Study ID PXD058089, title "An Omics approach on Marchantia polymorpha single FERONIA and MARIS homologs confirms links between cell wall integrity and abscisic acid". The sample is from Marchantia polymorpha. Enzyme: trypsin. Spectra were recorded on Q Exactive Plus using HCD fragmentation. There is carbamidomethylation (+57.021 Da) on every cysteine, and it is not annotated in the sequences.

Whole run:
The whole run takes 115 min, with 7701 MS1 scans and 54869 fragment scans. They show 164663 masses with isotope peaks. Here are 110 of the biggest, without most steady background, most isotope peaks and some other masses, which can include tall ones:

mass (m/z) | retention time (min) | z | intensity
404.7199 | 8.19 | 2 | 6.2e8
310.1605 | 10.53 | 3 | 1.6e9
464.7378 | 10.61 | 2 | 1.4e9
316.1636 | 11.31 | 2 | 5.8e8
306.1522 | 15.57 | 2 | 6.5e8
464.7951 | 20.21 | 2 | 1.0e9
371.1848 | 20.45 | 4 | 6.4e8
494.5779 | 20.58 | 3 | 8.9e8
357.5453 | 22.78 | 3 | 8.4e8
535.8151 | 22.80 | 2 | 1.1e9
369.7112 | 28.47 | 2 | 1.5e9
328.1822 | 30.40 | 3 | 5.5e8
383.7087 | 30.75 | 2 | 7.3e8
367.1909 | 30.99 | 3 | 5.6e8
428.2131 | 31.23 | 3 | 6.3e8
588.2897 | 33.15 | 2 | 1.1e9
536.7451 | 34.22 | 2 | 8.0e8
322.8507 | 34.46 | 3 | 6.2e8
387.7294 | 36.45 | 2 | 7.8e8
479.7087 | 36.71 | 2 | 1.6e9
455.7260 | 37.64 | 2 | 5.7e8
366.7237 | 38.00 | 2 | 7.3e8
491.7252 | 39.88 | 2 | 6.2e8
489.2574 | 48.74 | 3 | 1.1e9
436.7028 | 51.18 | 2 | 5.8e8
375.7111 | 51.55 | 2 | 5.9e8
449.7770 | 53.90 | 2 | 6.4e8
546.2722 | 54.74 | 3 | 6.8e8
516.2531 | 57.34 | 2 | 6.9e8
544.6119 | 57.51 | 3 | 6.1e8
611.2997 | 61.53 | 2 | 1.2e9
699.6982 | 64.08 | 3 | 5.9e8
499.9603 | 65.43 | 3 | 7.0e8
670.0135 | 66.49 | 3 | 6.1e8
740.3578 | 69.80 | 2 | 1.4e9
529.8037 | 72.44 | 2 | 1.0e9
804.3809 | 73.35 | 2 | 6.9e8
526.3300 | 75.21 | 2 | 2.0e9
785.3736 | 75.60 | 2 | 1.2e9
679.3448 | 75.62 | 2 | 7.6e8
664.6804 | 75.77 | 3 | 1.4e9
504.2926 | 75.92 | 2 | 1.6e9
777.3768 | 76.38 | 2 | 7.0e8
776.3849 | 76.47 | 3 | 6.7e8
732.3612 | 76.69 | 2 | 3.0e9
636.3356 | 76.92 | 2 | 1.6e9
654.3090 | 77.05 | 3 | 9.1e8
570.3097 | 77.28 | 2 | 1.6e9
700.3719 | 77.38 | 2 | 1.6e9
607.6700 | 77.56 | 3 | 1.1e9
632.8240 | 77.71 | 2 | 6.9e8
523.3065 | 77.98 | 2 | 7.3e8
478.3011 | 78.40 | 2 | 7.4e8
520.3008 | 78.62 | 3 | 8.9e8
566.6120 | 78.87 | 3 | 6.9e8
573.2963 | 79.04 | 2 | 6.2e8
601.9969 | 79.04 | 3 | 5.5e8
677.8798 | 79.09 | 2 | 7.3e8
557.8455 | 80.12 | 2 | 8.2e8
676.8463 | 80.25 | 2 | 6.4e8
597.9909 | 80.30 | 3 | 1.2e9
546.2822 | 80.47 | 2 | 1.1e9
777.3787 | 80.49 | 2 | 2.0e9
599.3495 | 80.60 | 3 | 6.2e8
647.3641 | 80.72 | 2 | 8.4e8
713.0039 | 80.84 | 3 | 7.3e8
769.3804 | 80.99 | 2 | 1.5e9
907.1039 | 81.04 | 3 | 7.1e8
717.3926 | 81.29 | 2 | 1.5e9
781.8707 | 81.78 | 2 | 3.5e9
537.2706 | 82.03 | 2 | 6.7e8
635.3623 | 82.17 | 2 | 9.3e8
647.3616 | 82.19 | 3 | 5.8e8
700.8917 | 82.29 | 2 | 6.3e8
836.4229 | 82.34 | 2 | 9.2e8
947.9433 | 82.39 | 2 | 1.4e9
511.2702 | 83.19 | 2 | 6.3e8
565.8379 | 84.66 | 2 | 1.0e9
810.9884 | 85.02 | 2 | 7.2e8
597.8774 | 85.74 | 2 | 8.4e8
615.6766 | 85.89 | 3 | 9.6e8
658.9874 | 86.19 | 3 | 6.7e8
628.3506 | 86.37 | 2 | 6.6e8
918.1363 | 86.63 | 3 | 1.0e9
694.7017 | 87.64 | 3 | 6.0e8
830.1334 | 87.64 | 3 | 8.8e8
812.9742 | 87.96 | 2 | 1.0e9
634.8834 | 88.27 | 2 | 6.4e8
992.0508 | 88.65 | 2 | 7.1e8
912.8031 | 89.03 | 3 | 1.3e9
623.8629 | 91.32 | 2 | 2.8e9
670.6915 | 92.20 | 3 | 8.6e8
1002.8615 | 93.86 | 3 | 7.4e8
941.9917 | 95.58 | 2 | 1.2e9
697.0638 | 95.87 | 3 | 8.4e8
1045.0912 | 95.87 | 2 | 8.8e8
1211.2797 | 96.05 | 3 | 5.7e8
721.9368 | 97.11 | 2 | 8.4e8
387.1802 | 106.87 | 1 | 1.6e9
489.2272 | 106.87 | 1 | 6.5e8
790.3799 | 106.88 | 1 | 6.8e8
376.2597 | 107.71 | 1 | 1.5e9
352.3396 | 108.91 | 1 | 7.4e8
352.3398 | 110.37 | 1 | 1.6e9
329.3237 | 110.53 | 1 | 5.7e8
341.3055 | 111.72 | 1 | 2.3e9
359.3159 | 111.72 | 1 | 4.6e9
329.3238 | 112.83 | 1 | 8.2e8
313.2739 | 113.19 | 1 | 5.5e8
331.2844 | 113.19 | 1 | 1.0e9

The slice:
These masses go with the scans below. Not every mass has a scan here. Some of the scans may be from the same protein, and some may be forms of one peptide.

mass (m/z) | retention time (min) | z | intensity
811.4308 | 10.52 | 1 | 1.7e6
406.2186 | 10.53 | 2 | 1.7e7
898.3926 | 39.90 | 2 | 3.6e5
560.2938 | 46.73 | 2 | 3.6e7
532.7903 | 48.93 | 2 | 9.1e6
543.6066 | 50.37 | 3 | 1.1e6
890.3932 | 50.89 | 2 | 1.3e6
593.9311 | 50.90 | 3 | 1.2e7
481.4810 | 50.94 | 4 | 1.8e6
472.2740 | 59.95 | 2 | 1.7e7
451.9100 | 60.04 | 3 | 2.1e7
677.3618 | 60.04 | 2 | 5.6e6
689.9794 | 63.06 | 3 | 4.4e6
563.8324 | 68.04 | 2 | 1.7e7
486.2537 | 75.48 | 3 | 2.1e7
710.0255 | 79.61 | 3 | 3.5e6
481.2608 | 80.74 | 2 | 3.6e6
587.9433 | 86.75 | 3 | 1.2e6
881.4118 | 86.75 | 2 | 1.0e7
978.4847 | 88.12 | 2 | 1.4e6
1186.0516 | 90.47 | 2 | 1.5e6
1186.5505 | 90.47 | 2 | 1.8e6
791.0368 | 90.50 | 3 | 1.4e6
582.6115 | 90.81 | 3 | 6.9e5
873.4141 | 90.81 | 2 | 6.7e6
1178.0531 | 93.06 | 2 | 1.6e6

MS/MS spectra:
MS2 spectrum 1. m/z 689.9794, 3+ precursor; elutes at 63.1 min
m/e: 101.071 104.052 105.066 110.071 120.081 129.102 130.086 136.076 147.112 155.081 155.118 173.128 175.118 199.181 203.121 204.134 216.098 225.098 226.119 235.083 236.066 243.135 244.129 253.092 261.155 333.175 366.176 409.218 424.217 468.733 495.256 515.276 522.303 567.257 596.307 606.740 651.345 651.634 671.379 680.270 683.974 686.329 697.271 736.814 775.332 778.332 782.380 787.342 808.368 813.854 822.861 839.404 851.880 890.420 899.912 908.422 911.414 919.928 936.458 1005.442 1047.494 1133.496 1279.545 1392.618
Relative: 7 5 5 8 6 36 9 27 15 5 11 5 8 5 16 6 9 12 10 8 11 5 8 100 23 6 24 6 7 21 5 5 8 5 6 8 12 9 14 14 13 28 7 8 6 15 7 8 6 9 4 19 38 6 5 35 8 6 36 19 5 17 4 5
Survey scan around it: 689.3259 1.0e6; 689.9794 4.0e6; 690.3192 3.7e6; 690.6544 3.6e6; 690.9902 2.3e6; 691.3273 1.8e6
Ions assigned: 147.112 is y1+ +K, 261.155 is y2+ +N, 424.217 is y3+ +Y, 495.256 is y4+ +A, 596.307 is y5+ +T, 686.329 is y11++, 808.368 is y13++ +ED, 851.880 is y14++ +S, 908.422 is y15++ +I, 651.634 is y16+++ +H, 253.092 is b2+ +DH, 366.176 is b3+ +I, 697.271 is b6+ +SED, 606.740 is b10++, 680.270 is b11++ +F, 736.814 is b12++ +L, 787.342 is b13++ +T, 822.861 is b14++ +A, 129.102 is y1-H2O+, 130.086 is y1-NH3+, 244.129 is y2-NH3+, 899.912 is y15-NH3++, 235.083 is b2-H2O+, 778.332 is b13-H2O++, 813.854 is b14-H2O++, 225.098 is a2+, 683.974 is precursor-H2O+++, 110.071 is Imm-H, 120.081 is Imm-F, 136.076 is Imm-Y
Possible sequences:
1. DHISEDERDDFLTAYNK: confident
Source protein: Proline iminopeptidase (AXG93_3256s1180, A0A176VKK5)
Further peaks fit a co-eluting peptide: VMQRPYDDQPGMEIYAR (3+), giving 175.118 is y1+, 409.218 is y3+, 515.276 is b4+, 522.303 is y4+, 651.345 is y5+, 782.380 is y6+, 839.404 is y7+, 890.420 is b7+, 936.458 is y8+, 1005.442 is b8+, 1133.496 is b9+

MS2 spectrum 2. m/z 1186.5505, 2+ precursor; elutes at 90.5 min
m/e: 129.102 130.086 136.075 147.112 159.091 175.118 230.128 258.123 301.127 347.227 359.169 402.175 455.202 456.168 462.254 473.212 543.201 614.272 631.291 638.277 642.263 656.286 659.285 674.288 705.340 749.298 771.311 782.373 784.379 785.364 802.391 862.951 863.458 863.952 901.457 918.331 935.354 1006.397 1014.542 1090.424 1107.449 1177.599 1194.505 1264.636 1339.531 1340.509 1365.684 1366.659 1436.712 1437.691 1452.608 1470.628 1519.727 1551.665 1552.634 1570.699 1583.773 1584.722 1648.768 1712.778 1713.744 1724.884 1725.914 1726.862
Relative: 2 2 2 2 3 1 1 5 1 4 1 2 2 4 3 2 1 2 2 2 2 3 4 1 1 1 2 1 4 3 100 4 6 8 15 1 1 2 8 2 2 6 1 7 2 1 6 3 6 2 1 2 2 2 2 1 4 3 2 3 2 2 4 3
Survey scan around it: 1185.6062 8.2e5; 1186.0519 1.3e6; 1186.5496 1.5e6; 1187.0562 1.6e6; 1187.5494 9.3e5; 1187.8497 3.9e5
Ions assigned: 147.112 is y1+ +K, 347.227 is y3+ +SL, 462.254 is y4+ +D, 705.340 is y6+ +NE, 802.391 is y7+ +P, 901.457 is y8+ +V, 1014.542 is y9+ +L, 1177.599 is y10+ +Y, 1264.636 is y11+ +S, 1365.684 is y12+ +T, 1436.712 is y13+ +A, 258.123 is b2+ +AW, 359.169 is b3+ +T, 473.212 is b4+ +N, 659.285 is b5+ +W, 1006.397 is b8+ +EM[Oxidation]A, 1107.449 is b9+ +T, 1470.628 is b12+ +SYL, 129.102 is y1-H2O+, 130.086 is y1-NH3+, 784.379 is y7-H2O+, 785.364 is y7-NH3+, 455.202 is b4-H2O+, 642.263 is b5-NH3+, 771.311 is b6-NH3+, 1090.424 is b9-NH3+, 1339.531 is b11-H2O+, 1340.509 is b11-NH3+, 1452.608 is b12-H2O+, 230.128 is a2+, 631.291 is a5+, 301.127 is int. NW, 402.175 is int. WTN, 456.168 is int. PNED, 543.201 is int. PNEDS, 656.286 is int. PNEDSL, 136.075 is Imm-Y, 159.091 is Imm-W
Possible sequences:
1. AWTNWEM[Oxidation]ATSYLVPNEDSLK with an M+1 precursor: confident
Source protein: Proline iminopeptidase (AXG93_3256s1180, A0A176VKK5)

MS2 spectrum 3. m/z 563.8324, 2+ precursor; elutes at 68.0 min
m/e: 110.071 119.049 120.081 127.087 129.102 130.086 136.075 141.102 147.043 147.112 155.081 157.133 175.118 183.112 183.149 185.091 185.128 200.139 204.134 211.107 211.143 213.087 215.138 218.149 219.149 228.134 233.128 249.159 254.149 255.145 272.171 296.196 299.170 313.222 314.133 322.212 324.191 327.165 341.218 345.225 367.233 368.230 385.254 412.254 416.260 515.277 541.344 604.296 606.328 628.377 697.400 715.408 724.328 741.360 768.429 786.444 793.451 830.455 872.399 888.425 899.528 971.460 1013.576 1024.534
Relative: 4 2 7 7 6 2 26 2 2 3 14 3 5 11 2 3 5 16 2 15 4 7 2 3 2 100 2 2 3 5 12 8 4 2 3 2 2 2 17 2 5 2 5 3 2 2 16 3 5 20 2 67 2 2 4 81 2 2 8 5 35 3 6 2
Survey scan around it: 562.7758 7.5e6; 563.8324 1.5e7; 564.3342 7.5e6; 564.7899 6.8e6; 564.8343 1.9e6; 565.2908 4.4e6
Ions assigned: 175.118 is y1+ +R, 272.171 is y2+ +P, 385.254 is y3+ +L, 541.344 is y5+ +GV, 628.377 is y6+ +S, 715.408 is y7+ +S, 786.444 is y8+ +A, 899.528 is y9+ +I, 1013.576 is y10+ +N, 228.134 is b2+ +LN, 341.218 is b3+ +I, 412.254 is b4+ +A, 255.145 is y2-NH3+, 368.230 is y3-NH3+, 697.400 is y7-H2O+, 768.429 is y8-H2O+, 211.107 is b2-NH3+, 324.191 is b3-NH3+, 200.139 is a2+, 313.222 is a3+, 157.133 is int. IA-CO, 183.149 is int. LP-CO, 185.128 is int. IA, 211.143 is int. LP, 299.170 is int. NIA, 367.233 is int. GVLP
Possible sequences:
1. LNIASSGVLPR: confident
Source protein: Proline iminopeptidase (AXG93_3256s1180, A0A176VKK5)

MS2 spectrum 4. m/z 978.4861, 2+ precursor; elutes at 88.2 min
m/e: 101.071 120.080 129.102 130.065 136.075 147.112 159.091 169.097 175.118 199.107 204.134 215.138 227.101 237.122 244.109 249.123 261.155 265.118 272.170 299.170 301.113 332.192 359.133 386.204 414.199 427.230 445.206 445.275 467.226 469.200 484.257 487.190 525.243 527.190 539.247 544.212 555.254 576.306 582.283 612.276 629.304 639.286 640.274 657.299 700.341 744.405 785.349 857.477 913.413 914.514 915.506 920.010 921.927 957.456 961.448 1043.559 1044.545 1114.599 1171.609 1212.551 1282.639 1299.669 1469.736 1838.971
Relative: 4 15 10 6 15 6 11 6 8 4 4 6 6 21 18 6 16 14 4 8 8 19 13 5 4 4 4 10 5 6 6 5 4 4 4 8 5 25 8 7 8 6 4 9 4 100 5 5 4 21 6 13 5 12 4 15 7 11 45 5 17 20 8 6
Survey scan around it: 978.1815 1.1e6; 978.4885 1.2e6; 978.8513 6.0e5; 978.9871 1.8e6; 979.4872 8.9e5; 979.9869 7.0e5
Ions assigned: 147.112 is y1+ +K, 204.134 is y2+ +G, 261.155 is y3+ +G, 332.192 is y4+ +A, 445.275 is y5+ +L, 576.306 is y6+ +M, 744.405 is y8+ +PA, 857.477 is y9+ +I, 914.514 is y10+ +G, 1043.559 is y11+ +E, 1114.599 is y12+ +A, 1171.609 is y13+ +G, 1299.669 is y14+ +Q, 244.109 is b2+ +GW, 359.133 is b3+ +D, 487.190 is b4+ +Q, 544.212 is b5+ +G, 657.299 is b6+ +I, 785.349 is b7+ +Q, 913.413 is b9+ +GA, 1212.551 is b12+ +EGI, 129.102 is y1-H2O+, 1282.639 is y14-NH3+, 527.190 is b5-NH3+, 639.286 is b6-H2O+, 640.274 is b6-NH3+, 629.304 is a6+, 169.097 is int. PA, 299.170 is int. QGI, 301.113 is int. DQG, 414.199 is int. DQGI, 427.230 is int. QGIQ, 484.257 is int. PAMLA, 101.071 is Imm-Q, 159.091 is Imm-W
Possible sequences:
1. GWDQGIQGAEGIPAMLAGGK: confident
Source protein: peptidylprolyl isomerase (AXG93_4542s1470, A0A176W365)

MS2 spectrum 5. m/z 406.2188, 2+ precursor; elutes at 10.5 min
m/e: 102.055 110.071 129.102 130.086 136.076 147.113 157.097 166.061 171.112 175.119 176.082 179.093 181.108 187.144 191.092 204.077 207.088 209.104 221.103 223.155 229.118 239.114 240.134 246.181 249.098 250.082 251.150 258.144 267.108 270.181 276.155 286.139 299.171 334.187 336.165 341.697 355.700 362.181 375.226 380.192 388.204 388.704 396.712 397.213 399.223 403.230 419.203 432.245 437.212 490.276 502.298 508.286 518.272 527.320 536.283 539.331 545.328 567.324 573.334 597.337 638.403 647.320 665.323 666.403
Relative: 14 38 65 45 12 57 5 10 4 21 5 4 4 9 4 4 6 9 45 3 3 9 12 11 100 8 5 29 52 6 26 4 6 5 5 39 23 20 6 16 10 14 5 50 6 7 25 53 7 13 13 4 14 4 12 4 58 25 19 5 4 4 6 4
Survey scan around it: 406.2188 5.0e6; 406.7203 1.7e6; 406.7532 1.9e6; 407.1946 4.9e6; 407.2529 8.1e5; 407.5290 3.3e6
Ions assigned: 147.113 is y1+ +K, 276.155 is y2+ +E, 375.226 is y3+ +V, 432.245 is y4+ +G, 545.328 is y5+ +L, 341.697 is y6++ +H, 267.108 is b2+ +EH, 380.192 is b3+ +L, 437.212 is b4+ +G, 536.283 is b5+ +V, 665.323 is b6+ +E, 129.102 is y1-H2O+, 130.086 is y1-NH3+, 258.144 is y2-H2O+, 527.320 is y5-H2O+, 249.098 is b2-H2O+, 362.181 is b3-H2O+, 419.203 is b4-H2O+, 518.272 is b5-H2O+, 647.320 is b6-H2O+, 102.055 is a1+, 239.114 is a2+, 508.286 is a5+, 397.213 is precursor-H2O++, 157.097 is int. GV, 171.112 is int. LG, 223.155 is int. HL-CO, 229.118 is int. VE, 251.150 is int. HL, 270.181 is int. LGV, 286.139 is int. GVE, 399.223 is int. LGVE, 110.071 is Imm-H
Possible sequences:
1. EHLGVEK: confident
Source protein: Proline iminopeptidase (AXG93_3256s1180, A0A176VKK5)

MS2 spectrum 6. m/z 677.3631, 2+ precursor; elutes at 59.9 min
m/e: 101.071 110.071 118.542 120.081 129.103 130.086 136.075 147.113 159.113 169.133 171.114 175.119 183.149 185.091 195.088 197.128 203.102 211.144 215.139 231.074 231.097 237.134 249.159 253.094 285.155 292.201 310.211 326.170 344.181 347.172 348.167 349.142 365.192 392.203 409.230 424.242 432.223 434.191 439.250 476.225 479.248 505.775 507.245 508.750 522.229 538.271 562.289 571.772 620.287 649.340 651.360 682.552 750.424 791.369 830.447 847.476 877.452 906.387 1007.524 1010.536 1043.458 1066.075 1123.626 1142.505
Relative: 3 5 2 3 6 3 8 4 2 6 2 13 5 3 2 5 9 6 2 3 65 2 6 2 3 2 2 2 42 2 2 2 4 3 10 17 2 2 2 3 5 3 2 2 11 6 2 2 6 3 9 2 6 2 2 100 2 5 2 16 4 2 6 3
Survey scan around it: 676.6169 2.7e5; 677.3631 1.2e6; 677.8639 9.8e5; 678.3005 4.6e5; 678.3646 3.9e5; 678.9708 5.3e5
Ions assigned: 175.119 is y1+ +R, 409.230 is y3+ +PH, 538.271 is y4+ +E, 651.360 is y5+ +I, 750.424 is y6+ +V, 847.476 is y7+ +P, 424.242 is y7++, 1010.536 is y8+ +Y, 505.775 is y8++, 1123.626 is y9+ +L, 231.097 is b2+ +TE, 344.181 is b3+ +L, 507.245 is b4+ +Y, 392.203 is y3-NH3+, 830.447 is y7-NH3+, 326.170 is b3-H2O+, 203.102 is a2+, 479.248 is a4+, 169.133 is int. PV-CO, 197.128 is int. PV, 310.211 is int. PVI, 110.071 is Imm-H, 136.075 is Imm-Y
Possible sequences:
1. TELYPVIEPHR: confident
Source protein: Proline iminopeptidase (AXG93_3256s1180, A0A176VKK5)

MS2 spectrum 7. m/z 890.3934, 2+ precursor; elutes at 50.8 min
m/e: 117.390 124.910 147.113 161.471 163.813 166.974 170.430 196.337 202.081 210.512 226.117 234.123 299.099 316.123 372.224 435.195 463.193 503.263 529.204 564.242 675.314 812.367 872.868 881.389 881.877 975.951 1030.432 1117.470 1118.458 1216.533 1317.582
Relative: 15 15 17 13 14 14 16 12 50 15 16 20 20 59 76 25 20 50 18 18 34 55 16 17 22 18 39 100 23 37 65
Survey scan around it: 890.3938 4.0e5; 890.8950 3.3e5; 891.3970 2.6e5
Ions assigned: 147.113 is y1+ +K, 372.224 is y3+ +PQ, 503.263 is y4+ +M, 675.314 is y6+ +GD, 812.367 is y7+ +H, 1030.432 is y9+ +SM, 1117.470 is y10+ +S, 1216.533 is y11+ +V, 1317.582 is y12+ +T, 202.081 is b2+ +SN, 316.123 is b3+ +N, 463.193 is b4+ +F, 564.242 is b5+ +T, 299.099 is b3-NH3+, 435.195 is a4+, 881.389 is precursor-H2O++, 881.877 is precursor-NH3++, 226.117 is int. PQ
Possible sequences:
1. SNNFTVSSMHGDMPQK: confident
Source protein: RNA helicase (Mp_4g09540, A0AAF6B849)

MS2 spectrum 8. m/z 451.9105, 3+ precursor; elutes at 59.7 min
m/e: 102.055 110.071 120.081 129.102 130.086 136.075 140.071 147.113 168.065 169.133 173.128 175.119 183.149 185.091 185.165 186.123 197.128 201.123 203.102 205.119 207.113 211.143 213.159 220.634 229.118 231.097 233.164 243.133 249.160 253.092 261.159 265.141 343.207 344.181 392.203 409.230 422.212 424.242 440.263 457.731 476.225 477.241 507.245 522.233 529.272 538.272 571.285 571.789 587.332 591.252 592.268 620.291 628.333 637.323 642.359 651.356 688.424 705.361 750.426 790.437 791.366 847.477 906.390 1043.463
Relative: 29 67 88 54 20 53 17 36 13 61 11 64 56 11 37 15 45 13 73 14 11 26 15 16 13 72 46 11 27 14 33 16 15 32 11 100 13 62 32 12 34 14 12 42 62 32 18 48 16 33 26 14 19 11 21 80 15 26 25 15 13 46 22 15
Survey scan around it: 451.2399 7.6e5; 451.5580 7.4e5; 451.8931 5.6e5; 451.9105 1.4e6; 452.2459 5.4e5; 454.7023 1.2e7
The same neutral mass as scan 6, at another charge and at about the same time. Shared peaks include scan 6's b4+, y1+, y3+, y4+, y5+, y6+, y7+ and y7++.
Ions assigned: 175.119 is y1+ +R, 409.230 is y3+ +PH, 205.119 is y3++, 538.272 is y4+ +E, 651.356 is y5+ +I, 750.426 is y6+ +V, 847.477 is y7+ +P, 424.242 is y7++, 231.097 is b2+ +TE, 344.181 is b3+ +L, 507.245 is b4+ +Y, 392.203 is y3-NH3+, 203.102 is a2+, 102.055 is Imm-E, 110.071 is Imm-H, 136.075 is Imm-Y
Possible sequences:
1. TELYPVIEPHR: confident
Source protein: Proline iminopeptidase (AXG93_3256s1180, A0A176VKK5)

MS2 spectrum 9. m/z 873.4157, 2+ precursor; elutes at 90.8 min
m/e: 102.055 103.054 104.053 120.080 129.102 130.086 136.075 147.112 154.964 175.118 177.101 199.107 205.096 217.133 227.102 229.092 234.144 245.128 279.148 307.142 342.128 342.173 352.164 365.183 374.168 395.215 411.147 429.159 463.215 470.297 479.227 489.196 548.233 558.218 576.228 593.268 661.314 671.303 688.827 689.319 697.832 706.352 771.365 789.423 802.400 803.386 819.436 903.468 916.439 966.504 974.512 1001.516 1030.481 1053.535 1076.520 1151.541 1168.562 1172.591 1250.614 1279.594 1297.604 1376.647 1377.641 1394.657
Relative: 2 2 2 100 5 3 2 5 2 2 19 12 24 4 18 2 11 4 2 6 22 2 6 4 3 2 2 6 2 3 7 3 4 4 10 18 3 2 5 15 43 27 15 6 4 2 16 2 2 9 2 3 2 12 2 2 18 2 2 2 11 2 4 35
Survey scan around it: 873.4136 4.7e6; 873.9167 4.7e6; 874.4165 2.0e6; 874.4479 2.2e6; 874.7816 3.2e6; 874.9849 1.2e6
Ions assigned: 147.112 is y1+ +K, 234.144 is y2+ +S, 365.183 is y3+ +M, 479.227 is y4+ +N, 593.268 is y5+ +N, 706.352 is y6+ +L, 819.436 is y7+ +I, 966.504 is y8+ +F, 1053.535 is y9+ +S, 1168.562 is y10+ +D, 1297.604 is y11+ +E, 1394.657 is y12+ +P, 697.832 is y12++, 771.365 is y13++ +F, 205.096 is b2+ +GF, 352.164 is b3+ +F, 129.102 is y1-H2O+, 130.086 is y1-NH3+, 689.319 is y6-NH3+, 1151.541 is y10-NH3+, 1279.594 is y11-H2O+, 1376.647 is y12-H2O+, 1377.641 is y12-NH3+, 688.827 is y12-H2O++, 177.101 is a2+, 199.107 is int. PE-CO, 217.133 is int. FP-CO, 227.102 is int. PE, 229.092 is int. NN, 245.128 is int. FP, 342.128 is int. PED, 342.173 is int. LNN, 374.168 is int. FPE, 429.159 is int. PEDS, 463.215 is int. DSFI, 489.196 is int. FPED, 576.228 is int. PEDSF, 102.055 is Imm-E, 104.053 is Imm-M, 120.080 is Imm-F
Possible sequences:
1. GFFPEDSFILNNMSK: confident
Source protein: Proline iminopeptidase (AXG93_3256s1180, A0A176VKK5)

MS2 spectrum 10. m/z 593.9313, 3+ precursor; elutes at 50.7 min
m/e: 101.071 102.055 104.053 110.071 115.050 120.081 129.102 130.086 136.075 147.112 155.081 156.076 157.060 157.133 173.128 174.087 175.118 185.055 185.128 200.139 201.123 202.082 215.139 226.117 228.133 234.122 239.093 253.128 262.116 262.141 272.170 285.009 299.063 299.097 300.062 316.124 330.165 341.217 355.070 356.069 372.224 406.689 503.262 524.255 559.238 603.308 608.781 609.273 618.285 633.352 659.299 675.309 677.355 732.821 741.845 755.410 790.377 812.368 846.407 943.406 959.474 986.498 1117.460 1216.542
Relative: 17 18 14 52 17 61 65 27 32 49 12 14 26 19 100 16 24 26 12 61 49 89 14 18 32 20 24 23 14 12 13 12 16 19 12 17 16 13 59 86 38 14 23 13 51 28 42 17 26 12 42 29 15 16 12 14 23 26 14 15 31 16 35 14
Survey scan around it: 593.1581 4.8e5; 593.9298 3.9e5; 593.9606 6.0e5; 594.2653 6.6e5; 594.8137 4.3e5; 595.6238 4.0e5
The same neutral mass as scan 7, in a different charge state and at about the same time. Shared peaks include that scan's b3+, y1+, y3+, y4+, y6+, y7+, y10+ and y11+.
Ions assigned: 147.112 is y1+ +K, 372.224 is y3+ +PQ, 503.262 is y4+ +M, 618.285 is y5+ +D, 675.309 is y6+ +G, 812.368 is y7+ +H, 406.689 is y7++, 943.406 is y8+ +M, 1117.460 is y10+ +SS, 559.238 is y10++, 1216.542 is y11+ +V, 608.781 is y11++, 659.299 is y12++ +T, 732.821 is y13++ +F, 202.082 is b2+ +SN, 316.124 is b3+ +N, 129.102 is y1-H2O+, 130.086 is y1-NH3+, 185.055 is b2-NH3+, 299.097 is b3-NH3+, 174.087 is a2+, 173.128 is int. TV-CO, 201.123 is int. TV, 226.117 is int. PQ, 234.122 is int. NF-CO, 262.116 is int. NF, 101.071 is Imm-Q, 104.053 is Imm-M, 110.071 is Imm-H, 120.081 is Imm-F
Possible sequences:
1. SNNFTVSSMHGDMPQK: confident
Source protein: RNA helicase (Mp_4g09540, A0AAF6B849)

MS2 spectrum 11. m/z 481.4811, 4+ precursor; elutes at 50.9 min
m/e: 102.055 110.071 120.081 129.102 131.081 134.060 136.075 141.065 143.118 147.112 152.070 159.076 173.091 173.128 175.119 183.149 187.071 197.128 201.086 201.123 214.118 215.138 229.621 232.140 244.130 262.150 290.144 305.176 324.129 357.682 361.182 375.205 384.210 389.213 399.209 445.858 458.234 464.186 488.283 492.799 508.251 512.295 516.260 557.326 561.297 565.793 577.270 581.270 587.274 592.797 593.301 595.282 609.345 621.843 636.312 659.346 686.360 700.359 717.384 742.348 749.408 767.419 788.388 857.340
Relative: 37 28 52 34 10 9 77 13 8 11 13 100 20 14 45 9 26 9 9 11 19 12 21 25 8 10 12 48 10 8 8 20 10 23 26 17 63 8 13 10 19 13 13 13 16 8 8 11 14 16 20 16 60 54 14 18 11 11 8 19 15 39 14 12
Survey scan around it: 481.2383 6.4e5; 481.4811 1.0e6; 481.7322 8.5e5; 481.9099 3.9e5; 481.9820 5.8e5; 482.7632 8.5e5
Ions assigned: 175.119 is y1+ +R, 262.150 is y2+ +S, 399.209 is y3+ +H, 512.295 is y4+ +L, 609.345 is y5+ +P, 305.176 is y5++, 767.419 is y7+ +GT, 384.210 is y7++, 187.071 is b2+ +DA, 749.408 is y7-H2O+, 375.205 is y7-H2O++, 159.076 is a2+, 324.129 is int. DAH, 102.055 is Imm-E, 110.071 is Imm-H
Possible sequences:
1. DADAHLGSM[Oxidation]EIGTPLHSR: fairly confident
Source protein: Uncharacterized protein (AXG93_2145s1670, A0A176VYI5)
Further peaks fit a co-eluting peptide: ESHQIFLEPEGR (3+), giving 232.140 is y2+, 361.182 is y3+, 458.234 is y4+, 587.274 is y5+, 595.282 is b5+, 700.359 is y6+, 742.348 is b6+

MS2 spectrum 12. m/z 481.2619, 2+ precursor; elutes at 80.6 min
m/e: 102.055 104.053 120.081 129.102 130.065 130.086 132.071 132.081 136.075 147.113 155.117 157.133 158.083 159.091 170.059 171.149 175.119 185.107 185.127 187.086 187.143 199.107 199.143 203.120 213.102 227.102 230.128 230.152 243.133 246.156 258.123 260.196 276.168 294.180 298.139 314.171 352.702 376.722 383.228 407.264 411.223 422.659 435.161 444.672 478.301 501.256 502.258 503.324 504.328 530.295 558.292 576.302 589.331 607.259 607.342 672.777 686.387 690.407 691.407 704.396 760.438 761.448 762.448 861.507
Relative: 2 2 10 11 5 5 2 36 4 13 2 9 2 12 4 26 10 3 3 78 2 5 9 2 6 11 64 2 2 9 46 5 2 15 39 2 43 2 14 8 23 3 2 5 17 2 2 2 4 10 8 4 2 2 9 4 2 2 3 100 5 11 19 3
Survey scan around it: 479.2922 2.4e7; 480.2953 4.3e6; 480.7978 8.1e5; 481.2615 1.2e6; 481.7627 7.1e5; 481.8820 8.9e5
Ions assigned: 147.113 is y1+ +K, 294.180 is y2+ +F, 407.264 is y3+ +L, 478.301 is y4+ +A, 607.342 is y5+ +E, 704.396 is y6+ +P, 352.702 is y6++, 258.123 is b2+ +AW, 129.102 is y1-H2O+, 130.086 is y1-NH3+, 276.168 is y2-H2O+, 589.331 is y5-H2O+, 686.387 is y6-H2O+, 230.128 is a2+, 157.133 is int. AL-CO, 185.127 is int. AL, 199.107 is int. PE-CO, 227.102 is int. PE, 298.139 is int. PEA, 314.171 is int. EAL, 411.223 is int. PEAL, 558.292 is int. PEALF, 102.055 is Imm-E, 120.081 is Imm-F, 159.091 is Imm-W
Possible sequences:
1. AWPEALFK: confident
Source protein: Proline iminopeptidase (AXG93_3256s1180, A0A176VKK5)

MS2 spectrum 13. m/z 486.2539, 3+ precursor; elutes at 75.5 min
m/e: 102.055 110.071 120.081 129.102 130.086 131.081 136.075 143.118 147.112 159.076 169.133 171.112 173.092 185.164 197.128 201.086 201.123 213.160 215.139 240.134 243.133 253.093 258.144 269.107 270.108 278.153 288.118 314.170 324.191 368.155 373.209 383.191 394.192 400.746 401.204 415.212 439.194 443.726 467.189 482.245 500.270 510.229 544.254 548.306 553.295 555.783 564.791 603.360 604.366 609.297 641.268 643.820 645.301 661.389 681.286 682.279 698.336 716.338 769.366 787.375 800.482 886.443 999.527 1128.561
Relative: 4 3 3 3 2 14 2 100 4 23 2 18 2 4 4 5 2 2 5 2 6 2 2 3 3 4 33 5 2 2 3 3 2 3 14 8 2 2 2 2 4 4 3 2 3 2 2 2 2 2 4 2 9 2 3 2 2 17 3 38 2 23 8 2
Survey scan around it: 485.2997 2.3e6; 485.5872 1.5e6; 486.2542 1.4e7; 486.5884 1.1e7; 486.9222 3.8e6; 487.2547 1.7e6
Ions assigned: 147.112 is y1+ +K, 278.153 is y2+ +M, 415.212 is y3+ +H, 544.254 is y4+ +E, 645.301 is y5+ +T, 716.338 is y6+ +A, 787.375 is y7+ +A, 394.192 is y7++, 886.443 is y8+ +V, 443.726 is y8++, 999.527 is y9+ +L, 500.270 is y9++, 1128.561 is y10+ +E, 564.791 is y10++, 643.820 is y12++ +SA, 171.112 is b2+ +GI, 258.144 is b3+ +S, 129.102 is y1-H2O+, 130.086 is y1-NH3+, 769.366 is y7-H2O+, 555.783 is y10-H2O++, 240.134 is b3-H2O+, 553.295 is b6-H2O+, 143.118 is a2+, 131.081 is int. SA-CO, 159.076 is int. SA, 173.092 is int. AT, 185.164 is int. LV-CO, 201.086 is int. AE, 201.123 is int. IS, 213.160 is int. LV, 215.139 is int. EL-CO, 243.133 is int. EL, 269.107 is int. HM, 270.108 is int. SAE-H2O, 288.118 is int. SAE, 314.170 is int. AEL, 368.155 is int. TEH, 401.204 is int. ISAE, 439.194 is int. ATEH, 102.055 is Imm-E, 110.071 is Imm-H
Possible sequences:
1. GISAELVAATEHMK: confident
Source protein: Proline iminopeptidase (AXG93_3256s1180, A0A176VKK5)

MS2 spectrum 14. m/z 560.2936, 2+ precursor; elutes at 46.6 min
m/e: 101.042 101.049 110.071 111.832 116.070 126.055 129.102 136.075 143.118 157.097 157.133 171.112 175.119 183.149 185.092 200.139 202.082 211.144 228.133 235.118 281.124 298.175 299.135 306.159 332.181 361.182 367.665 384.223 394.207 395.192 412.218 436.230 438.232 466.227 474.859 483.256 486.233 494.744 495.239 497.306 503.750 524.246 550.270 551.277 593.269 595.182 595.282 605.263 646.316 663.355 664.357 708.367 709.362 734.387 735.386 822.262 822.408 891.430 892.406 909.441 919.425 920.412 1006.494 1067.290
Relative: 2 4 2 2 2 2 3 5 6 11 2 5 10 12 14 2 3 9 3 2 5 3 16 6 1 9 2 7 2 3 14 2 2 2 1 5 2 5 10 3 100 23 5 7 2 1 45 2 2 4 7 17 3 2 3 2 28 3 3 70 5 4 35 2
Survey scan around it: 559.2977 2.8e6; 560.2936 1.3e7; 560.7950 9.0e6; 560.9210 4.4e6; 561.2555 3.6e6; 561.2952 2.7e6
Ions assigned: 175.119 is y1+ +R, 361.182 is y3+ +GE, 524.246 is y4+ +Y, 595.282 is y5+ +A, 708.367 is y6+ +L, 822.408 is y7+ +N, 909.441 is y8+ +S, 1006.494 is y9+ +P, 503.750 is y9++, 211.144 is b2+ +IP, 298.175 is b3+ +S, 412.218 is b4+ +N, 891.430 is y8-H2O+, 892.406 is y8-NH3+, 494.744 is y9-H2O++, 495.239 is y9-NH3++, 394.207 is b4-H2O+, 395.192 is b4-NH3+, 183.149 is a2+, 384.223 is a4+, 157.097 is int. PS-CO, 185.092 is int. PS, 200.139 is int. NL-CO, 202.082 is int. SN, 228.133 is int. NL, 281.124 is int. PSN-H2O, 299.135 is int. PSN, 483.256 is int. PSNLA, 646.316 is int. PSNLAY, 136.075 is Imm-Y
Possible sequences:
1. IPSNLAYGER: confident
Source protein: peptidylprolyl isomerase (AXG93_4542s1470, A0A176W365)

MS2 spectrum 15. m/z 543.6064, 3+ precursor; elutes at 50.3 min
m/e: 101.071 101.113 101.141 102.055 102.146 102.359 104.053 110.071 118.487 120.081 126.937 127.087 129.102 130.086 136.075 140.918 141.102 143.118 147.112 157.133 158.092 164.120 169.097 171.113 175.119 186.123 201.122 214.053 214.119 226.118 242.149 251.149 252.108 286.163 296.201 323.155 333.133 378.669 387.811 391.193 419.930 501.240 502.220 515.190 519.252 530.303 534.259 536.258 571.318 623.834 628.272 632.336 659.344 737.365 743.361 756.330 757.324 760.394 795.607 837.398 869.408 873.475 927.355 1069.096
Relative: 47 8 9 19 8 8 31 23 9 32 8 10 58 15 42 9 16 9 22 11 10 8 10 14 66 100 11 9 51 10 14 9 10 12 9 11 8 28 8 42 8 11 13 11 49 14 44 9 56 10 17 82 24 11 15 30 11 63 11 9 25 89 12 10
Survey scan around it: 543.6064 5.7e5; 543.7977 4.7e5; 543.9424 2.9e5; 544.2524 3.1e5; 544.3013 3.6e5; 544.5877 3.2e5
Ions assigned: 175.119 is y1+ +R, 391.193 is y3+ +SE, 519.252 is y4+ +Q, 632.336 is y5+ +L, 760.394 is y6+ +Q, 873.475 is y7+ +L, 515.190 is b4+, 628.272 is b5+ +L, 756.330 is b6+ +Q, 378.669 is b6++, 869.408 is b7+ +L, 158.092 is y1-NH3+, 501.240 is y4-H2O+, 502.220 is y4-NH3+, 743.361 is y6-NH3+, 242.149 is int. LQ, 251.149 is int. HL, 101.071 is Imm-Q, 102.055 is Imm-E, 104.053 is Imm-M, 110.071 is Imm-H
Possible sequences:
1. TM[Oxidation]EHLQLQLQSER: confident
Source protein: Uncharacterized protein (AXG93_2145s1670, A0A176VYI5)

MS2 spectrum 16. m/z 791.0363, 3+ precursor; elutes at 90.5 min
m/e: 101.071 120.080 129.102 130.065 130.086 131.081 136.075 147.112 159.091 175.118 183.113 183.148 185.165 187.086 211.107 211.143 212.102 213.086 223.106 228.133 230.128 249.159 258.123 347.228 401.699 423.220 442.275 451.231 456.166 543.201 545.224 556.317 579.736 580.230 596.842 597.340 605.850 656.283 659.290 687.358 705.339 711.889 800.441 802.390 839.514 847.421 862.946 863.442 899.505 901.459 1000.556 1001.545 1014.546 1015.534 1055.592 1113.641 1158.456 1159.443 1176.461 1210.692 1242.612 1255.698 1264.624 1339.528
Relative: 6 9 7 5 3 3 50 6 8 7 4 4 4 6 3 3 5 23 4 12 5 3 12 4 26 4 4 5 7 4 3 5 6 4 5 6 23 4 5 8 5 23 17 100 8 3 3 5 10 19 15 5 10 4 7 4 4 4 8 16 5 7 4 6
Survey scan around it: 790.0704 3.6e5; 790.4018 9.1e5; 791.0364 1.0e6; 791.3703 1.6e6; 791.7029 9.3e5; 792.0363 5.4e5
Ions assigned: 147.112 is y1+ +K, 347.228 is y3+ +SL, 705.339 is y6+ +NED, 802.390 is y7+ +P, 401.699 is y7++, 901.459 is y8+ +V, 451.231 is y8++, 1014.546 is y9+ +L, 1264.624 is y11+ +SY, 258.123 is b2+ +AW, 659.290 is b5+ +TNW, 129.102 is y1-H2O+, 130.086 is y1-NH3+, 1339.528 is b11-H2O+, 230.128 is a2+, 212.102 is int. PN, 543.201 is int. PNEDS, 656.283 is int. PNEDSL, 136.075 is Imm-Y, 159.091 is Imm-W
Possible sequences:
1. AWTNWEM[Oxidation]ATSYLVPNEDSLK: fairly confident
Source protein: Proline iminopeptidase (AXG93_3256s1180, A0A176VKK5)
Further peaks fit a co-eluting peptide: SAPDPLTVIMNGPIR (2+), giving 175.118 is y1+, 442.275 is y4+, 556.317 is y5+, 687.358 is y6+, 800.441 is y7+, 899.505 is y8+, 1000.556 is y9+, 1113.641 is y10+, 1210.692 is y11+

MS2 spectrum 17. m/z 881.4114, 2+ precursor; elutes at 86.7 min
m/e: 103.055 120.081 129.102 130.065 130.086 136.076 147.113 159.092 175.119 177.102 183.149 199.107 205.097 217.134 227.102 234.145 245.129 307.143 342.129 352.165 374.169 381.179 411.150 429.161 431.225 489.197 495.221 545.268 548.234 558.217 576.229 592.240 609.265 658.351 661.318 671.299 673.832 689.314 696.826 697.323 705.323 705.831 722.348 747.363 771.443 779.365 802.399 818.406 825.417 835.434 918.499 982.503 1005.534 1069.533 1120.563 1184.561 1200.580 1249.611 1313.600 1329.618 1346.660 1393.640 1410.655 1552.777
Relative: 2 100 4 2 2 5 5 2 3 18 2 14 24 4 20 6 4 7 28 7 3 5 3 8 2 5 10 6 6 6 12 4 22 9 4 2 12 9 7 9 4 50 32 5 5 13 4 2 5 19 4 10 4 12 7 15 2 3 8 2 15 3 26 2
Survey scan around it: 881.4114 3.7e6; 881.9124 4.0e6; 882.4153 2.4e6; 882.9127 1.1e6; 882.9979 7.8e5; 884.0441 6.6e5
Compared with scan 9, this peptide measures about 15.99 Da heavier. Shared peaks include that scan's b2+, b3+, y1+ and y2+. Moved by the same mass: that scan's y3+ to 381.179, y4+ to 495.221, y5+ to 609.265, y6+ to 722.348, y7+ to 835.434.
Ions assigned: 147.113 is y1+ +K, 234.145 is y2+ +S, 381.179 is y3+ +M[Oxidation], 495.221 is y4+ +N, 609.265 is y5+ +N, 722.348 is y6+ +L, 835.434 is y7+ +I, 982.503 is y8+ +F, 1069.533 is y9+ +S, 1184.561 is y10+ +D, 1313.600 is y11+ +E, 1410.655 is y12+ +P, 705.831 is y12++, 779.365 is y13++ +F, 205.097 is b2+ +GF, 352.165 is b3+ +F, 129.102 is y1-H2O+, 130.086 is y1-NH3+, 431.225 is y4-CH4SO+, 545.268 is y5-CH4SO+, 592.240 is y5-NH3+, 658.351 is y6-CH4SO+, 705.323 is y6-NH3+, 818.406 is y7-NH3+, 918.499 is y8-CH4SO+, 1005.534 is y9-CH4SO+, 1120.563 is y10-CH4SO+, 1249.611 is y11-CH4SO+, 1346.660 is y12-CH4SO+, 1393.640 is y12-NH3+, 673.832 is y12-CH4SO++, 696.826 is y12-H2O++, 697.323 is y12-NH3++, 747.363 is y13-CH4SO++, 177.102 is a2+, 199.107 is int. PE-CO, 217.134 is int. FP-CO, 227.102 is int. PE, 245.129 is int. FP, 342.129 is int. PED, 374.169 is int. FPE, 429.161 is int. PEDS, 489.197 is int. FPED, 576.229 is int. PEDSF, 689.314 is int. PEDSFI, 120.081 is Imm-F
Possible sequences:
1. GFFPEDSFILNNM[Oxidation]SK: confident
Source protein: Proline iminopeptidase (AXG93_3256s1180, A0A176VKK5)

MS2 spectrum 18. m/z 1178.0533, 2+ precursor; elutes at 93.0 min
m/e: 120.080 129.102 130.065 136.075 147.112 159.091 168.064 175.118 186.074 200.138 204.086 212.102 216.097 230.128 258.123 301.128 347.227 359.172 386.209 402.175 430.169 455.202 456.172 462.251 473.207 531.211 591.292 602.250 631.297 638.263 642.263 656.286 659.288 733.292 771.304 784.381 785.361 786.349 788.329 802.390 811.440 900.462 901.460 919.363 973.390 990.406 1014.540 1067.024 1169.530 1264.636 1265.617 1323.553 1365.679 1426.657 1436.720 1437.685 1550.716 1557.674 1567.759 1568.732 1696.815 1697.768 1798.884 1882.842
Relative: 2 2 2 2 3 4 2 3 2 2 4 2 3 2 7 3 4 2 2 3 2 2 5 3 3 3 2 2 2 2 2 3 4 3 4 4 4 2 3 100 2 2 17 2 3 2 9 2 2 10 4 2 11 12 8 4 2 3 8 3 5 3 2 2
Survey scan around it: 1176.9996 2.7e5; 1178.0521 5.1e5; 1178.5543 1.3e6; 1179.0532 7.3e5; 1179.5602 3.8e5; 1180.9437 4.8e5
Compared with scan 16, the neutral mass is about 16.00 Da lighter. Recurring here: scan 16's b2+, b5+, y1+, y3+, y7+, y8+, y9+ and y11+.
Ions assigned: 147.112 is y1+ +K, 347.227 is y3+ +SL, 462.251 is y4+ +D, 591.292 is y5+ +E, 802.390 is y7+ +PN, 901.460 is y8+ +V, 1014.540 is y9+ +L, 1264.636 is y11+ +SY, 1365.679 is y12+ +T, 1436.720 is y13+ +A, 1567.759 is y14+ +M, 784.381 is y14++, 1696.815 is y15+ +E, 258.123 is b2+ +AW, 359.172 is b3+ +T, 473.207 is b4+ +N, 659.288 is b5+ +W, 788.329 is b6+ +E, 919.363 is b7+ +M, 990.406 is b8+ +A, 129.102 is y1-H2O+, 785.361 is y7-NH3+, 1550.716 is y14-NH3+, 455.202 is b4-H2O+, 642.263 is b5-NH3+, 771.304 is b6-NH3+, 973.390 is b8-NH3+, 1323.553 is b11-H2O+, 230.128 is a2+, 631.297 is a5+, 1169.530 is precursor-NH3++, 212.102 is int. PN, 216.097 is int. TN, 301.128 is int. NW, 402.175 is int. WTN, 430.169 is int. NWE, 456.172 is int. PNED, 656.286 is int. PNEDSL, 136.075 is Imm-Y, 159.091 is Imm-W
Possible sequences:
1. AWTNWEMATSYLVPNEDSLK: confident
Source protein: Proline iminopeptidase (AXG93_3256s1180, A0A176VKK5)

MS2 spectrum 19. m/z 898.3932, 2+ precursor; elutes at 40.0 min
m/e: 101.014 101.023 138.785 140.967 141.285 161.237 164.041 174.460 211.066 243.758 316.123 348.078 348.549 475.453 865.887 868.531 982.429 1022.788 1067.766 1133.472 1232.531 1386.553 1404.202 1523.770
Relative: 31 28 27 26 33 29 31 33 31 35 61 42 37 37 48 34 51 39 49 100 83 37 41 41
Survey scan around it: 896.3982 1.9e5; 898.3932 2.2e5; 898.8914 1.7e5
Ions assigned: 1133.472 is y10+, 1232.531 is y11+ +V, 316.123 is b3+ +SNN
Possible sequences:
1. SNNFTVSSM[Oxidation]HGDMPQK: doubtful
2. SNNFTVSSMHGDM[Oxidation]PQK: doubtful
Source protein: RNA helicase (Mp_4g09540, A0AAF6B849), if the peptide is right

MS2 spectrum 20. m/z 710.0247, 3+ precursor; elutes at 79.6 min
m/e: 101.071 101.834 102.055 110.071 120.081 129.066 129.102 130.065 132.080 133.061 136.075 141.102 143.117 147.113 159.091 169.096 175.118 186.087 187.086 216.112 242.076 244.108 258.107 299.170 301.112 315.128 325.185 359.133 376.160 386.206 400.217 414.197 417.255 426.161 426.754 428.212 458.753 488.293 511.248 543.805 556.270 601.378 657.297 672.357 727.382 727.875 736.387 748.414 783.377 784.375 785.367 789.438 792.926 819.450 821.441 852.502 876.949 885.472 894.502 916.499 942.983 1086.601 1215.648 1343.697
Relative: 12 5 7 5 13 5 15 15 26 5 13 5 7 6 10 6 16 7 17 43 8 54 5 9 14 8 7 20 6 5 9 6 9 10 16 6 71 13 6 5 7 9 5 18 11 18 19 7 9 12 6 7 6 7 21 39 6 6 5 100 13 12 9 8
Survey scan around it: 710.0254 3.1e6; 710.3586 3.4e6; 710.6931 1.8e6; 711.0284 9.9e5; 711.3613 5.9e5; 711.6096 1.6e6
Relative to scan 4, this peptide measures about 172.09 Da heavier. Shared peaks include that scan's b2+, b3+, b6+ and b7+. Moved by the same mass: scan 4's y6+ to 748.414 (y7+ here), y8+ to 916.499 (y9+ here), y10+ to 1086.601 (y11+ here), y11+ to 1215.648 (y12+ here), y13+ to 1343.697 (y14+ here).
Ions assigned: 175.118 is y1+ +R, 417.255 is y4+ +GGK, 488.293 is y5+ +A, 601.378 is y6+ +L, 748.414 is y7+ +M[Oxidation], 819.450 is y8+ +A, 916.499 is y9+ +P, 458.753 is y9++, 1086.601 is y11+ +GI, 543.805 is y11++, 1215.648 is y12+ +E, 1343.697 is y14+ +GA, 672.357 is y14++, 736.387 is y15++ +Q, 792.926 is y16++ +I, 821.441 is y17++ +G, 885.472 is y18++ +Q, 942.983 is y19++ +D, 244.108 is b2+ +GW, 359.133 is b3+ +D, 657.297 is b6+ +QGI, 785.367 is b7+ +Q, 852.502 is y9-CH4SO+, 426.754 is y9-CH4SO++, 727.382 is y15-H2O++, 727.875 is y15-NH3++, 789.438 is y17-CH4SO++, 876.949 is y18-NH3++, 216.112 is a2+, 129.066 is int. GA, 141.102 is int. PA-CO, 169.096 is int. PA, 186.087 is int. QG, 258.107 is int. GAE, 299.170 is int. QGI, 301.112 is int. DQG, 315.128 is int. GAEG, 414.197 is int. DQGI, 101.071 is Imm-Q, 102.055 is Imm-E, 159.091 is Imm-W
Possible sequences:
1. GWDQGIQGAEGIPAM[Oxidation]LAGGKR: confident
Source protein: peptidylprolyl isomerase (AXG93_4542s1470, A0A176W365)

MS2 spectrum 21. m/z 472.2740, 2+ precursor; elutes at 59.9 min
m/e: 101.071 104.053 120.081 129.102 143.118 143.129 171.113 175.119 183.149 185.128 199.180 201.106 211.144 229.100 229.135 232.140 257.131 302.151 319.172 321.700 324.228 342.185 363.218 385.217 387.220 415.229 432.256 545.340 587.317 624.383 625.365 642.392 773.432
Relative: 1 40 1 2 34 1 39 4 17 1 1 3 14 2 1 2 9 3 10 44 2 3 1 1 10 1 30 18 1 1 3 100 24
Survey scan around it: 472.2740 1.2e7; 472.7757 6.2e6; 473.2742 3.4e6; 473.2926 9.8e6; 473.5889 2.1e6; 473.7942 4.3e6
Ions assigned: 175.119 is y1+ +R, 232.140 is y2+ +G, 319.172 is y3+ +S, 432.256 is y4+ +I, 545.340 is y5+ +I, 642.392 is y6+ +P, 321.700 is y6++, 773.432 is y7+ +M, 387.220 is y7++, 171.113 is b2+ +AV, 302.151 is b3+ +M, 415.229 is y4-NH3+, 624.383 is y6-H2O+, 143.118 is a2+, 183.149 is int. PI-CO, 201.106 is int. MP-CO, 211.144 is int. PI, 229.100 is int. MP, 324.228 is int. PII, 342.185 is int. MPI, 104.053 is Imm-M
Possible sequences:
1. AVMPIISGR: confident
Source protein: RNA helicase (Mp_4g09540, A0AAF6B849)

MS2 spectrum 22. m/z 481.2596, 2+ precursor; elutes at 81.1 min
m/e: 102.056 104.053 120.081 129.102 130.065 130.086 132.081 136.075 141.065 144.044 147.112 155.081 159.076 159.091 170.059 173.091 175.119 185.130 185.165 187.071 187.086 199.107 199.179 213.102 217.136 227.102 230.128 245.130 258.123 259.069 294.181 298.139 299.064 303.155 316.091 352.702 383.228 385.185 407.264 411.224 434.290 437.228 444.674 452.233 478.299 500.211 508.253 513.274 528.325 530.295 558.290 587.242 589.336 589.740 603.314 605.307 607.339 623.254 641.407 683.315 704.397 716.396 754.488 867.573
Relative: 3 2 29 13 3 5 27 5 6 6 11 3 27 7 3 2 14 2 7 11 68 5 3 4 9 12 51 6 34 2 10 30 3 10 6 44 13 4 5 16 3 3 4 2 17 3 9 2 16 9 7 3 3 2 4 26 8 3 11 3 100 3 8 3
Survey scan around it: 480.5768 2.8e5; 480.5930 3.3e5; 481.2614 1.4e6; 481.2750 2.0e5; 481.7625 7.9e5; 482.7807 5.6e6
Same precursor as scan 12. The peaks in common include scan 12's b2+, y1+, y2+, y3+, y4+, y5+, y6+ and y6++.
Ions assigned: 147.112 is y1+ +K, 294.181 is y2+ +F, 407.264 is y3+ +L, 478.299 is y4+ +A, 607.339 is y5+ +E, 704.397 is y6+ +P, 352.702 is y6++, 258.123 is b2+ +AW, 129.102 is y1-H2O+, 130.086 is y1-NH3+, 589.336 is y5-H2O+, 437.228 is y7-NH3++, 230.128 is a2+, 185.130 is int. AL, 199.107 is int. PE-CO, 227.102 is int. PE, 298.139 is int. PEA, 411.224 is int. PEAL, 558.290 is int. PEALF, 102.056 is Imm-E, 120.081 is Imm-F, 159.091 is Imm-W
Possible sequences:
1. AWPEALFK: confident
Source protein: Proline iminopeptidase (AXG93_3256s1180, A0A176VKK5)

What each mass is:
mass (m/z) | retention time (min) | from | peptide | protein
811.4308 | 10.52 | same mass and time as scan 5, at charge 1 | EHLGVEK | Proline iminopeptidase (A0A176VKK5)
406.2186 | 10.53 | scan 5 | EHLGVEK | Proline iminopeptidase (A0A176VKK5)
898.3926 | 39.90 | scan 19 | SNNFTVSSM[Oxidation]HGDMPQK (only a guess) | RNA helicase (A0AAF6B849), if the peptide is right
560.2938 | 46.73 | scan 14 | IPSNLAYGER | peptidylprolyl isomerase (A0A176W365)
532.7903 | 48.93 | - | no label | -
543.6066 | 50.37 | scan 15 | TM[Oxidation]EHLQLQLQSER | Uncharacterized protein (A0A176VYI5)
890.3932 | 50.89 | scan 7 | SNNFTVSSMHGDMPQK | RNA helicase (A0AAF6B849)
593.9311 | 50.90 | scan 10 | SNNFTVSSMHGDMPQK | RNA helicase (A0AAF6B849)
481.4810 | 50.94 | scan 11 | DADAHLGSM[Oxidation]EIGTPLHSR | Uncharacterized protein (A0A176VYI5)
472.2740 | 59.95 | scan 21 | AVMPIISGR | RNA helicase (A0AAF6B849)
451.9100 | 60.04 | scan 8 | TELYPVIEPHR | Proline iminopeptidase (A0A176VKK5)
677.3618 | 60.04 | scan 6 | TELYPVIEPHR | Proline iminopeptidase (A0A176VKK5)
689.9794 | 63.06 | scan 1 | DHISEDERDDFLTAYNK | Proline iminopeptidase (A0A176VKK5)
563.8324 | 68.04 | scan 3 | LNIASSGVLPR | Proline iminopeptidase (A0A176VKK5)
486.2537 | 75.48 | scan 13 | GISAELVAATEHMK | Proline iminopeptidase (A0A176VKK5)
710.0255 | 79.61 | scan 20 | GWDQGIQGAEGIPAM[Oxidation]LAGGKR | peptidylprolyl isomerase (A0A176W365)
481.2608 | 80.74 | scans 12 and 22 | AWPEALFK | Proline iminopeptidase (A0A176VKK5)
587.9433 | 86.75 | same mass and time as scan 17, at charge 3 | GFFPEDSFILNNM[Oxidation]SK | Proline iminopeptidase (A0A176VKK5)
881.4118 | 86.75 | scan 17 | GFFPEDSFILNNM[Oxidation]SK | Proline iminopeptidase (A0A176VKK5)
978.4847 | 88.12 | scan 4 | GWDQGIQGAEGIPAMLAGGK | peptidylprolyl isomerase (A0A176W365)
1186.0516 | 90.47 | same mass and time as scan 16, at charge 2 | AWTNWEM[Oxidation]ATSYLVPNEDSLK | Proline iminopeptidase (A0A176VKK5)
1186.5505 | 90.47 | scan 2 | AWTNWEM[Oxidation]ATSYLVPNEDSLK with an M+1 precursor | Proline iminopeptidase (A0A176VKK5)
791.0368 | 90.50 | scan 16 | AWTNWEM[Oxidation]ATSYLVPNEDSLK | Proline iminopeptidase (A0A176VKK5)
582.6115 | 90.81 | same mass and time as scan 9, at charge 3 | GFFPEDSFILNNMSK | Proline iminopeptidase (A0A176VKK5)
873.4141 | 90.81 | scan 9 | GFFPEDSFILNNMSK | Proline iminopeptidase (A0A176VKK5)
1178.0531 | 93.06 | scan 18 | AWTNWEMATSYLVPNEDSLK | Proline iminopeptidase (A0A176VKK5)

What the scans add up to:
- Scans 1, 2, 3, 5, 6, 8, 9, 12, 13, 16, 17, 18 and 22: 8 peptides of Proline iminopeptidase (AXG93_3256s1180, A0A176VKK5). These scans cover residues 26-47, 150-156, 217-233, 249-268, 291-305, 333-340 and 353-366 of its 375 residues.
- Scans 4, 14 and 20: 3 peptides of peptidylprolyl isomerase (AXG93_4542s1470, A0A176W365). These scans cover residues 242-262 and 266-275 of its 302 residues.
- Scans 7, 10 and 21: 2 peptides of RNA helicase (Mp_4g09540, A0AAF6B849). These scans cover residues 67-75 and 298-313 of its 410 residues. Scan 19 may belong here too.
- Scans 11 and 15: 2 peptides of Uncharacterized protein (AXG93_2145s1670, A0A176VYI5). These scans cover residues 9-26 and 196-208 of its 243 residues.